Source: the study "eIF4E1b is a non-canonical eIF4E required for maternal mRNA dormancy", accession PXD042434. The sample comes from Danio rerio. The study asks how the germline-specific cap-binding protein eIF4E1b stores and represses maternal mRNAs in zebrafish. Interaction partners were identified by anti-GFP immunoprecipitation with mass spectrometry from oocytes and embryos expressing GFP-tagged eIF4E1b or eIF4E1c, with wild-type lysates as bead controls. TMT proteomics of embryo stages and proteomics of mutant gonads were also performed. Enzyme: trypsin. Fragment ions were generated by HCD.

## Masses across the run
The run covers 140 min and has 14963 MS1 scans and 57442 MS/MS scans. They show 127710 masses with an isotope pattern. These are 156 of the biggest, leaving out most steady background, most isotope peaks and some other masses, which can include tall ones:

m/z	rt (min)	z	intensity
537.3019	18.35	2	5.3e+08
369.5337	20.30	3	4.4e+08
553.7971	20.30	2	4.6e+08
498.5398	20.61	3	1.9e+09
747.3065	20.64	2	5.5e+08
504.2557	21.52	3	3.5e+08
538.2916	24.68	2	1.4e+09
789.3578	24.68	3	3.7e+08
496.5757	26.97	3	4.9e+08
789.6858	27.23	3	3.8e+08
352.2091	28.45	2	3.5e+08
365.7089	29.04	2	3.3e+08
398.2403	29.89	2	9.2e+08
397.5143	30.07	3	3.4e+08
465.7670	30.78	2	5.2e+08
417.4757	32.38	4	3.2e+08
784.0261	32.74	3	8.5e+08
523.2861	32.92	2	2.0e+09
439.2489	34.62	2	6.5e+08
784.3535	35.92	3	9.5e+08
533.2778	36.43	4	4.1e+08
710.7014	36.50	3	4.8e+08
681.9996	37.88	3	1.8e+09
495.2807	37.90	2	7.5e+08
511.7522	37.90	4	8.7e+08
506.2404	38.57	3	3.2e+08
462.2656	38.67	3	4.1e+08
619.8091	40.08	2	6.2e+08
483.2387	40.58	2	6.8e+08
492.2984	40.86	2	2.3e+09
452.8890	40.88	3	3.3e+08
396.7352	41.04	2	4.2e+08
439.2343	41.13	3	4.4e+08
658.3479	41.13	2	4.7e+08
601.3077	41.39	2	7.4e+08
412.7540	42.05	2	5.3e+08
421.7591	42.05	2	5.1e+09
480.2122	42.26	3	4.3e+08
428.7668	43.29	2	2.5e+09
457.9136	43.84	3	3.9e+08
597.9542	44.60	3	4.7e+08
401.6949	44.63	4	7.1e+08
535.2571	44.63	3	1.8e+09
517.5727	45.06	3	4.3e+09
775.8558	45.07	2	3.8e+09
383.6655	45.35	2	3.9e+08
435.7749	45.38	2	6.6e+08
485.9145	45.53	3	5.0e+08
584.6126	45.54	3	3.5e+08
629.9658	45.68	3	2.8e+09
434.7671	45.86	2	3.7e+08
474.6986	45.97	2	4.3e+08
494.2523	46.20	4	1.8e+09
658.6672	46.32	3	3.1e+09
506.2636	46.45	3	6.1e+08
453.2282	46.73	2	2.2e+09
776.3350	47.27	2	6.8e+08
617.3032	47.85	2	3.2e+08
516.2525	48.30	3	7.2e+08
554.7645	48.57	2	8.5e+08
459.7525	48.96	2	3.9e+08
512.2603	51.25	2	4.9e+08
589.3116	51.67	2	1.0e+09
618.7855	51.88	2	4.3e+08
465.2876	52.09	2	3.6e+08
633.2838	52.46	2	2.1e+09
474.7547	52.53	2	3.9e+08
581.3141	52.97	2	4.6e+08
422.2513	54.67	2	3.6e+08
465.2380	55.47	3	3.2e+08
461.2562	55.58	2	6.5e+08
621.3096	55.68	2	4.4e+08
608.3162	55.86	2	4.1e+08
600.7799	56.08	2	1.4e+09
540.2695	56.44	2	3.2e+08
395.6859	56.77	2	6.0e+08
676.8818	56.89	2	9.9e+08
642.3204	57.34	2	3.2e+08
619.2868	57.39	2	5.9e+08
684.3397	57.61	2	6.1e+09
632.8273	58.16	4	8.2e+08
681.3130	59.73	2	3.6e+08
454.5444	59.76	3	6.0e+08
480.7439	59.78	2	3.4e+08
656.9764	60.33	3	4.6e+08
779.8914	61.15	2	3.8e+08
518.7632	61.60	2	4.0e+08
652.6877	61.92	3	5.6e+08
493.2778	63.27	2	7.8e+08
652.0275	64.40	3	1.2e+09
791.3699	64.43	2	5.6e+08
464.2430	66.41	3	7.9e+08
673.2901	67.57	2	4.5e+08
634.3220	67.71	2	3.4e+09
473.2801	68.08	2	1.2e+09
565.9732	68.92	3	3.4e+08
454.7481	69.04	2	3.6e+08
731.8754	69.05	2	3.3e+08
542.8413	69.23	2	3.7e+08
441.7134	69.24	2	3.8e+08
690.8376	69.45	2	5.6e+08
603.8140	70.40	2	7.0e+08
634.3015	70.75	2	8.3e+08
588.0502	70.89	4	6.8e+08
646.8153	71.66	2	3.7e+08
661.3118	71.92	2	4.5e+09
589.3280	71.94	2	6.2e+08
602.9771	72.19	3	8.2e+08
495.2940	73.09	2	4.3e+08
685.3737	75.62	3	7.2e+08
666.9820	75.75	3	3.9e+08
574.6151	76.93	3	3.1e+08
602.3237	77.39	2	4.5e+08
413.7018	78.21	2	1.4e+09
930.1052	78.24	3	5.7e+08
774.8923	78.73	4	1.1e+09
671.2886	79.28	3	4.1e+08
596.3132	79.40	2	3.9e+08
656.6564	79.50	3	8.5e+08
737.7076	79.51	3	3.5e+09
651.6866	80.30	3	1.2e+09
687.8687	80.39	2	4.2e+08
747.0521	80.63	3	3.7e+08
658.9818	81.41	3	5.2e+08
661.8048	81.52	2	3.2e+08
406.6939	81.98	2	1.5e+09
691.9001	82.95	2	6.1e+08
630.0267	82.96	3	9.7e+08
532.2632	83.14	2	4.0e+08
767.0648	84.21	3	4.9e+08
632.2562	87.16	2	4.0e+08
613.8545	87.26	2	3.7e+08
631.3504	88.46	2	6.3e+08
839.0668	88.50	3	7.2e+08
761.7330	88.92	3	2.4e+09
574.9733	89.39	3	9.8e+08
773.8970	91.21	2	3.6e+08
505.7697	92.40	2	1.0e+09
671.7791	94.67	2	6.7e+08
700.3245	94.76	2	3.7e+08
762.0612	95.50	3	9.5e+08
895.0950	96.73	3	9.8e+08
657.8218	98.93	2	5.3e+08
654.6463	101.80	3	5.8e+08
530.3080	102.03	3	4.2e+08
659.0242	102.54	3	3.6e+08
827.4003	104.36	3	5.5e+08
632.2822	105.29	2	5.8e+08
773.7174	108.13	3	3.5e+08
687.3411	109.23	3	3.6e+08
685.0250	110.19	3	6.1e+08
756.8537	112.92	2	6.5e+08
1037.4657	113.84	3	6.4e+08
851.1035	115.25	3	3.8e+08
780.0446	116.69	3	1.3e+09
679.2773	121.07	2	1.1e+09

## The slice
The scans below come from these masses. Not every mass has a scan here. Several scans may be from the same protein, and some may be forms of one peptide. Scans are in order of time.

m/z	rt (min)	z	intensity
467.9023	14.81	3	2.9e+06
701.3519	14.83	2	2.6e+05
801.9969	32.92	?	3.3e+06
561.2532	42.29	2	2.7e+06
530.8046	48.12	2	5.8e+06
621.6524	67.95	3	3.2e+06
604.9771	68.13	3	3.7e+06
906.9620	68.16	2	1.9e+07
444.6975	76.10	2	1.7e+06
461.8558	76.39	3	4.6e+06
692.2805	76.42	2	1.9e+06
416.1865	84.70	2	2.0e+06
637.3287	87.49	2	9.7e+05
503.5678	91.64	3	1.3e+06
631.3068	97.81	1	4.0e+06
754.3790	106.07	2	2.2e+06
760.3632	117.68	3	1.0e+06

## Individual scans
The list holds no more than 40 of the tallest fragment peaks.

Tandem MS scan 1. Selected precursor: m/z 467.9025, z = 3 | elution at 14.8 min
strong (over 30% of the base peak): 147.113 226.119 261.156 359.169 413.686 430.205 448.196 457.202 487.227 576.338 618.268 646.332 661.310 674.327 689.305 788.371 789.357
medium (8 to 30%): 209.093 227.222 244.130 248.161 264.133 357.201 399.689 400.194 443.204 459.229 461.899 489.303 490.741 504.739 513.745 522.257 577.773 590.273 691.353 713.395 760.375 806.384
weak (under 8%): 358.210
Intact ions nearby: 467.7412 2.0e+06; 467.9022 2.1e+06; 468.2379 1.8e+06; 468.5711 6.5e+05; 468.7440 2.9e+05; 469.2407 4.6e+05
Proposed peptide: RNESMAHSLQTK
ID confidence: 99%
From: Signal recognition particle subunit SRP68 (srp68, A7YYE9)
Fragment ions: {"y1": 147.113, "y2": 248.161, "y6++": 357.201, "y3-H2O": 358.210, "b3": 400.194, "b7++": 413.686, "b8-H2O++": 448.196, "b8++": 457.202, "a4": 459.229, "parent-H2O+++": 461.899, "b4": 487.227, "y4": 489.303, "b9-H2O++": 504.739, "b9++": 513.745, "y5": 576.338, "b10++": 577.773, "a5": 590.273, "b5": 618.268, "a6": 661.310, "b6": 689.305, "y6": 713.395}
Likely also present: RSDAPFNK [z=2] - y2 261.156, b3 359.169, b4 430.205, b6 674.327, b7 788.371

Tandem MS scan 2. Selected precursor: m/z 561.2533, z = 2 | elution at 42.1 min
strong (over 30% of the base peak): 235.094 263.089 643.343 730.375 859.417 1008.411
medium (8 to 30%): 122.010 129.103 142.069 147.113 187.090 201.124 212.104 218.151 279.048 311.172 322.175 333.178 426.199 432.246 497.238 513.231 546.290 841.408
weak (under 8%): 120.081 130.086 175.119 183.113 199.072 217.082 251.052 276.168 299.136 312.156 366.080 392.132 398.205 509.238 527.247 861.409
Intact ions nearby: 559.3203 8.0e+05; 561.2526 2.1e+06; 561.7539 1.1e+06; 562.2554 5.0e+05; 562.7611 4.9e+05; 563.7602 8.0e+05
Proposed peptide: LC[+45.9877]ESPNVDAK
ID confidence: 90%
From: Signal recognition particle subunit SRP68 (srp68, A7YYE9)
Fragment ions: {"y1-H2O": 129.103, "y1-NH3": 130.086, "y1": 147.113, "internal-ES-H2O": 199.072, "y2-NH3": 201.124, "internal-PN": 212.104, "internal-ES": 217.082, "y2": 218.151, "a2": 235.094, "internal-C[+45.9877]E-CO": 251.052, "b2": 263.089, "internal-C[+45.9877]E": 279.048, "internal-SPN": 299.136, "internal-PNV": 311.172, "y6++": 322.175, "y3": 333.178, "internal-C[+45.9877]ES": 366.080, "b3": 392.132, "internal-SPNV": 398.205, "internal-PNVD": 426.199, "y4": 432.246, "internal-PNVDA": 497.238, "y5": 546.290, "y6": 643.343, "y7": 730.375, "y8-H2O": 841.408, "y8": 859.417, "y9": 1008.411}

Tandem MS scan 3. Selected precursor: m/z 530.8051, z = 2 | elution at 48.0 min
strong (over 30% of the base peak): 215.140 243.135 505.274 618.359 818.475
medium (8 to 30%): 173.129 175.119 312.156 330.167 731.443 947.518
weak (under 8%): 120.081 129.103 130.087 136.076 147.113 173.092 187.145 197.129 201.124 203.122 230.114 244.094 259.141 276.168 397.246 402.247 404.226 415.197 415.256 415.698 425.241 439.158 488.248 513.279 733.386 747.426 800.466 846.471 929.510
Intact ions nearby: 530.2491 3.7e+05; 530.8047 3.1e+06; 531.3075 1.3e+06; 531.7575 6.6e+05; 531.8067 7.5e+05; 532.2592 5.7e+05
Proposed peptide: LESLITQTR
ID confidence: 99%
From: Signal recognition particle subunit SRP68 (srp68, A7YYE9)
Fragment ions: {"internal-SL-CO": 173.129, "y1": 175.119, "internal-SL": 201.124, "a2": 215.140, "internal-TQ": 230.114, "b2": 243.135, "y2-NH3": 259.141, "y2": 276.168, "b3-H2O": 312.156, "b3": 330.167, "y3": 404.226, "internal-SLIT": 415.256, "b4-H2O": 425.241, "y4-NH3": 488.248, "y4": 505.274, "y5": 618.359, "y6": 731.443, "y7-H2O": 800.466, "y7": 818.475, "y8-H2O": 929.510, "y8": 947.518}

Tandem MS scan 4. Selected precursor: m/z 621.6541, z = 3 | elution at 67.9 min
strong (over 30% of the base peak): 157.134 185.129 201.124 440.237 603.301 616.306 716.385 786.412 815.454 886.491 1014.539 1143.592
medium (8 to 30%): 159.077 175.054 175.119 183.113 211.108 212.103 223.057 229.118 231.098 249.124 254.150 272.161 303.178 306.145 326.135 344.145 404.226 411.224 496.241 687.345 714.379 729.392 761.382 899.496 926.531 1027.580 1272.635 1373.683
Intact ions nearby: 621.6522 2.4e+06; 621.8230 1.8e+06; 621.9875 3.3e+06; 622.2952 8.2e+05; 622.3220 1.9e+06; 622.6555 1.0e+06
Proposed peptide: LASAFTEEQAVLYHQR
ID confidence: 99%
From: Signal recognition particle subunit SRP68 (srp68, A7YYE9)
Fragment ions: {"a2": 157.134, "internal-AS": 159.077, "y1": 175.119, "b2": 185.129, "internal-TE": 231.098, "internal-FT": 249.124, "b3-H2O": 254.150, "b3": 272.161, "y2": 303.178, "internal-SAF": 306.145, "y3": 440.237, "y4": 603.301, "y11++": 687.345, "y5": 716.385, "y6": 815.454, "y7": 886.491, "y9": 1143.592, "y10": 1272.635, "y11": 1373.683}

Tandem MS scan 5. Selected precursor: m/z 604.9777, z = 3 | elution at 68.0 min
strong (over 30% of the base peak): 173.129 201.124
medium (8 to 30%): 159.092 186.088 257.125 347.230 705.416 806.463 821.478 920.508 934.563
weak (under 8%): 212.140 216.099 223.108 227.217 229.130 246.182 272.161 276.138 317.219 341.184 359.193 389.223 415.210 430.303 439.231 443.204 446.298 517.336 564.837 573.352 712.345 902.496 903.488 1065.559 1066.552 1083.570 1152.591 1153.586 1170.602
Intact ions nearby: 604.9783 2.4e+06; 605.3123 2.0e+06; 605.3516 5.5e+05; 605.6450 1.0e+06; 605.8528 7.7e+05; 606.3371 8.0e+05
Proposed peptide: TVAGGAWSYNTTSAVTVK
ID confidence: 99%
From: 60S ribosomal protein L37a (zgc:171772, A7YY10)
Fragment ions: {"imm. W": 159.092, "a2": 173.129, "internal-AGG": 186.088, "b2": 201.124, "internal-NT": 216.099, "y2": 246.182, "internal-AGGA": 257.125, "b3": 272.161, "y3": 347.230, "internal-TSAV": 359.193, "b6-H2O": 439.231, "y4": 446.298, "y5": 517.336, "y7": 705.416, "b8-H2O": 712.345, "y8": 806.463, "y9-H2O": 902.496, "y9-NH3": 903.488, "y9": 920.508, "y10-H2O": 1065.559, "y10-NH3": 1066.552, "y10": 1083.570, "y11-H2O": 1152.591, "y11-NH3": 1153.586, "y11": 1170.602}

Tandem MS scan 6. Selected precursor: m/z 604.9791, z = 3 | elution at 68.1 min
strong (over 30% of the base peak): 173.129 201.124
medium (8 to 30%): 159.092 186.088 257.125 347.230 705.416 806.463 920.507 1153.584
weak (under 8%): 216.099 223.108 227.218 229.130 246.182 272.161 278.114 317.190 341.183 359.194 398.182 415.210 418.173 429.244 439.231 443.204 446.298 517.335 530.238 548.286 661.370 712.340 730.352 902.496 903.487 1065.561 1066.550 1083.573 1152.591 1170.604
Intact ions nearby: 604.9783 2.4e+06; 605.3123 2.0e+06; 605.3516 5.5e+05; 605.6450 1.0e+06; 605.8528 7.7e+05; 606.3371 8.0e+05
Same precursor as scan 5 and at about the same time. The peaks in common include scan 5's y3, y4, y5, y7, y8, y9, y10 and y11.
Proposed peptide: TVAGGAWSYNTTSAVTVK
ID confidence: 99%
From: 60S ribosomal protein L37a (zgc:171772, A7YY10)
Fragment ions: {"imm. W": 159.092, "a2": 173.129, "internal-AGG": 186.088, "b2": 201.124, "internal-NT": 216.099, "y2": 246.182, "internal-AGGA": 257.125, "b3": 272.161, "internal-YN": 278.114, "y3": 347.230, "internal-TSAV": 359.194, "b6-H2O": 439.231, "y4": 446.298, "y5": 517.335, "y7": 705.416, "b8-H2O": 712.340, "b8": 730.352, "y8": 806.463, "y9-H2O": 902.496, "y9-NH3": 903.487, "y9": 920.507, "y10-H2O": 1065.561, "y10-NH3": 1066.550, "y10": 1083.573, "y11-H2O": 1152.591, "y11-NH3": 1153.584, "y11": 1170.604}

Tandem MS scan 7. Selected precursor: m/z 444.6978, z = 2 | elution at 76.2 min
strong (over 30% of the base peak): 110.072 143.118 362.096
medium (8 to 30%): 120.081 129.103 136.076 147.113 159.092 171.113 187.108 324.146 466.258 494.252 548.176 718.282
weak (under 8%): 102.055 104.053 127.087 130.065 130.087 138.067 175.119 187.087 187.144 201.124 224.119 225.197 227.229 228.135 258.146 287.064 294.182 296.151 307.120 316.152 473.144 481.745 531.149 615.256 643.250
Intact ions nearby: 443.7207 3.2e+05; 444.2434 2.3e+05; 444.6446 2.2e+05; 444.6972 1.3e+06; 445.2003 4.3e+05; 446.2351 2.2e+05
Proposed peptide: AVGIWHC[+45.9877]G
ID confidence: 55%
From: 60S ribosomal protein L37a (zgc:171772, A7YY10), if the peptide is right
Fragment ions: {"imm. H": 110.072, "a2": 143.118, "imm. W": 159.092, "b2": 171.113, "b3": 228.135, "internal-HC[+45.9877]": 287.064, "internal-WH-CO": 296.151, "internal-WH": 324.146, "y3": 362.096, "internal-WHC[+45.9877]": 473.144, "internal-GIWH": 494.252, "y4": 548.176, "y6": 718.282}

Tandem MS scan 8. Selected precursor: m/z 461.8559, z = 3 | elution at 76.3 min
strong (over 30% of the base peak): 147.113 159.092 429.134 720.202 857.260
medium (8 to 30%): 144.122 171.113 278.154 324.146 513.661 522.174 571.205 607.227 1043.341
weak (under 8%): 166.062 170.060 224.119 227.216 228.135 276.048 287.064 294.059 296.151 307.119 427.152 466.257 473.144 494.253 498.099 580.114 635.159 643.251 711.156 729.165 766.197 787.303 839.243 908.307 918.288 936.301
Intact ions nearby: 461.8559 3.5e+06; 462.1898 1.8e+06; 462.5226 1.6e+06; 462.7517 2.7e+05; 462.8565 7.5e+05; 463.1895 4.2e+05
Proposed peptide: AVGIWHC[+45.9877]GSC[+45.9877]MK
ID confidence: 90%
From: 60S ribosomal protein L37a (zgc:171772, A7YY10)
Fragment ions: {"y1": 147.113, "imm. W": 159.092, "b2": 171.113, "b3": 228.135, "internal-C[+45.9877]GS-H2O": 276.048, "y2": 278.154, "internal-HC[+45.9877]": 287.064, "internal-C[+45.9877]GS": 294.059, "internal-WH-CO": 296.151, "internal-WH": 324.146, "y3": 427.152, "y7++": 429.134, "internal-WHC[+45.9877]": 473.144, "internal-GIWH": 494.253, "y8-NH3++": 513.661, "y8++": 522.174, "y5": 571.205, "y10++": 607.227, "y6": 720.202, "y7-H2O": 839.243, "y7": 857.260, "y8": 1043.341}

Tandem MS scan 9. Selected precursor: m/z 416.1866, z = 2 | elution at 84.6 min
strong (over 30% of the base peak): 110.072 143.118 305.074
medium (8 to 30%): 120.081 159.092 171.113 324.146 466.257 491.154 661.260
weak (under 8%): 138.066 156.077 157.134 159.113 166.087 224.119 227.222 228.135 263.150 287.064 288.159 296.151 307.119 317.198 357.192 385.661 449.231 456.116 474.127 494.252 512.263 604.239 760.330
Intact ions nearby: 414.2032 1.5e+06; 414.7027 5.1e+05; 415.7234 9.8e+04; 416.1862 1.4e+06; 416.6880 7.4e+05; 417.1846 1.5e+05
Compared with scan 8, this peptide measures about 552.19 Da lighter. The peaks in common include scan 8's b2 and b3. Moved by the same mass: scan 8's y7 to 305.074 (y2 here), y8 to 491.154 (y3 here).
Proposed peptide: AVGIWHC[+45.9877]
ID confidence: 90%
From: 60S ribosomal protein L37a (zgc:171772, A7YY10)
Fragment ions: {"imm. H": 110.072, "a2": 143.118, "imm. W": 159.092, "b2": 171.113, "b3": 228.135, "y2-H2O": 287.064, "internal-WH-CO": 296.151, "y2": 305.074, "internal-WH": 324.146, "internal-GIW": 357.192, "y3": 491.154, "internal-GIWH": 494.252, "y4": 604.239, "y5": 661.260, "y6": 760.330}

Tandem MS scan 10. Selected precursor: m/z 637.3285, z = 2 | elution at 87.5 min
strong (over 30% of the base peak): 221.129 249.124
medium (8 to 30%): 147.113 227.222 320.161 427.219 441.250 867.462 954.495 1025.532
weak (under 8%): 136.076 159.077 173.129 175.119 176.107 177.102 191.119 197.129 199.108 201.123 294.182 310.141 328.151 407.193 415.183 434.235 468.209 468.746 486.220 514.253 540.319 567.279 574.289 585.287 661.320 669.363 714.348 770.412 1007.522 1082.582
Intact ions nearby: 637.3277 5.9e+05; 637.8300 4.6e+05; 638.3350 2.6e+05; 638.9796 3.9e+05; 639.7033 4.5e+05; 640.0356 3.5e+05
Proposed peptide: TFASPTEVFFK
ID confidence: 99%
From: ATP synthase F(1) complex subunit delta, mitochondrial (atp5f1d, Q6P1J5)
Fragment ions: {"y1": 147.113, "internal-AS": 159.077, "internal-PT": 199.108, "a2": 221.129, "b2": 249.124, "y2": 294.182, "internal-PTE-H2O": 310.141, "b3": 320.161, "internal-PTE": 328.151, "b4": 407.193, "internal-SPTE": 415.183, "internal-PTEV": 427.219, "y7++": 434.235, "y3": 441.250, "y8-H2O++": 468.746, "y4": 540.319, "internal-PTEVF": 574.289, "y5": 669.363, "y6": 770.412, "y7": 867.462, "y8": 954.495, "y9-H2O": 1007.522, "y9": 1025.532}

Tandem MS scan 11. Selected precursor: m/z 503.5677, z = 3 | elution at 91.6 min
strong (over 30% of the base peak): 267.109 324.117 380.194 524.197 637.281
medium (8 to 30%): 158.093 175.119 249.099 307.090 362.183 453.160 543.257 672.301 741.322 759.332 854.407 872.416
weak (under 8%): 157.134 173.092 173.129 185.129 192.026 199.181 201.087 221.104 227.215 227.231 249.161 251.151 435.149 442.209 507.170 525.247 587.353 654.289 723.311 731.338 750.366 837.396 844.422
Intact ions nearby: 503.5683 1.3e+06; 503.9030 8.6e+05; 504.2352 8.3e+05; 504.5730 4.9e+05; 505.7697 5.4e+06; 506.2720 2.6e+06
Proposed peptide: EHLYESLLAEC[+45.9877]R
ID confidence: 90%
From: Signal recognition particle subunit SRP68 (srp68, A7YYE9)
Fragment ions: {"internal-LA-CO": 157.134, "y1-NH3": 158.093, "internal-AE-CO": 173.092, "y1": 175.119, "internal-LA": 185.129, "internal-AE": 201.087, "b2-H2O": 249.099, "internal-HL": 251.151, "b2": 267.109, "y2-NH3": 307.090, "y2": 324.117, "b3-H2O": 362.183, "b3": 380.194, "y3-H2O": 435.149, "y3": 453.160, "y4-NH3": 507.170, "y4": 524.197, "b4-H2O": 525.247, "b4": 543.257, "y5": 637.281, "b5-H2O": 654.289, "b5": 672.301, "a6": 731.338, "b6-H2O": 741.322, "y6": 750.366, "b6": 759.332, "y7": 837.396, "a7": 844.422, "b7-H2O": 854.407, "b7": 872.416}

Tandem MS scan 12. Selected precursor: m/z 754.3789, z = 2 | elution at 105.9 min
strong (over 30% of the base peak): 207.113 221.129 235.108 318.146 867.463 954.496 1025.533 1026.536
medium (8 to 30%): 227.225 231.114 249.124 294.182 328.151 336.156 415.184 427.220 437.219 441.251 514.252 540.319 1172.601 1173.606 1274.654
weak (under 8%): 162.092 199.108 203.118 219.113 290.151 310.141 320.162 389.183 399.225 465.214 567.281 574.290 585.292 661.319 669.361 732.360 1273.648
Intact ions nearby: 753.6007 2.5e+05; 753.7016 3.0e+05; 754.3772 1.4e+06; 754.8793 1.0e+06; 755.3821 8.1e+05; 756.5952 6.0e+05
Relative to scan 10, the neutral mass is about 234.10 Da heavier. Recurring here: that scan's y2, y3, y4, y5, y7, y8 and y9.
Proposed peptide: SFTFASPTEVFFK
ID confidence: 99%
From: ATP synthase F(1) complex subunit delta, mitochondrial (atp5f1d, Q6P1J5)
Fragment ions: {"internal-PT": 199.108, "a2": 207.113, "internal-FA": 219.113, "internal-FT-CO": 221.129, "internal-FT-H2O": 231.114, "b2": 235.108, "internal-FT": 249.124, "y2": 294.182, "internal-PTE-H2O": 310.141, "b3-H2O": 318.146, "internal-TFA": 320.162, "internal-PTE": 328.151, "b3": 336.156, "internal-SPTE": 415.184, "internal-PTEV": 427.220, "y3": 441.251, "b4-H2O": 465.214, "y4": 540.319, "internal-PTEVF": 574.290, "y5": 669.361, "y7": 867.463, "y8": 954.496, "y9": 1025.533, "y9 isotope": 1026.536, "y10": 1172.601, "y10 isotope": 1173.606, "y11": 1273.648}

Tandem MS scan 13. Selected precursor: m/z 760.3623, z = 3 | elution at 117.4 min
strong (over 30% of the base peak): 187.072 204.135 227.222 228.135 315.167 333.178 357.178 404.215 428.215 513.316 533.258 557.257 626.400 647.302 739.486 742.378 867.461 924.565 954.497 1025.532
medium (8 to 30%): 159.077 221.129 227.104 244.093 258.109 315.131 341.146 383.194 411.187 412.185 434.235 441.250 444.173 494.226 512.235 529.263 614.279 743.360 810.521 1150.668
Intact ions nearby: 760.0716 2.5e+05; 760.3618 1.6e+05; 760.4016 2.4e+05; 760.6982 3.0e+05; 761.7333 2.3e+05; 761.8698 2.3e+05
Against scan 12, the neutral mass is about 771.32 Da heavier. Shared peaks include that scan's y3, y7, y8 and y9.
Proposed peptide: ADAPSAQMSFTFASPTEVFFK
ID confidence: 90%
From: ATP synthase F(1) complex subunit delta, mitochondrial (atp5f1d, Q6P1J5)
Fragment ions: {"a2": 159.077, "b2": 187.072, "y3++": 221.129, "b3": 258.109, "y7++": 434.235, "y3": 441.250, "y7": 867.461, "y8": 954.497, "y9": 1025.532}

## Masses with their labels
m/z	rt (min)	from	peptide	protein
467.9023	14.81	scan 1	RNESMAHSLQTK	srp68
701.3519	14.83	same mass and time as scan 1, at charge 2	RNESMAHSLQTK	srp68
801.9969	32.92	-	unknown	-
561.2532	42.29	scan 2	LC[+45.9877]ESPNVDAK	srp68
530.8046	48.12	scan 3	LESLITQTR	srp68
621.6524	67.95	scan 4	LASAFTEEQAVLYHQR	srp68
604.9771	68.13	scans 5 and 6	TVAGGAWSYNTTSAVTVK	60S ribosomal protein L37a (A7YY10)
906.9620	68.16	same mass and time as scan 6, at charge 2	TVAGGAWSYNTTSAVTVK	60S ribosomal protein L37a (A7YY10)
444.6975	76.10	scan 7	AVGIWHC[+45.9877]G (uncertain)	60S ribosomal protein L37a (A7YY10), if the peptide is right
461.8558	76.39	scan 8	AVGIWHC[+45.9877]GSC[+45.9877]MK	60S ribosomal protein L37a (A7YY10)
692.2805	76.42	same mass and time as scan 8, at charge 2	AVGIWHC[+45.9877]GSC[+45.9877]MK	60S ribosomal protein L37a (A7YY10)
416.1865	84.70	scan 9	AVGIWHC[+45.9877]	60S ribosomal protein L37a (A7YY10)
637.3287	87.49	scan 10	TFASPTEVFFK	atp5f1d
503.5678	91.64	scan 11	EHLYESLLAEC[+45.9877]R	srp68
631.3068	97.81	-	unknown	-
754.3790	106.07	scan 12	SFTFASPTEVFFK	atp5f1d
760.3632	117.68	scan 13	ADAPSAQMSFTFASPTEVFFK	atp5f1d

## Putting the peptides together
- Scans 1, 2, 3, 4 and 11: 5 peptides of Signal recognition particle subunit SRP68 (srp68, A7YYE9). These scans cover residues 139-148, 188-203, 245-253, 301-312 and 362-373 of its 593 residues.
- Scans 5, 6, 8 and 9: 3 peptides of 60S ribosomal protein L37a (zgc:171772, A7YY10). These scans cover residues 51-80 of its 92 residues. Scan 7 may belong here too.
- Scans 10, 12 and 13: 3 peptides of ATP synthase F(1) complex subunit delta, mitochondrial (atp5f1d, Q6P1J5). These scans cover residues 22-42 of its 159 residues.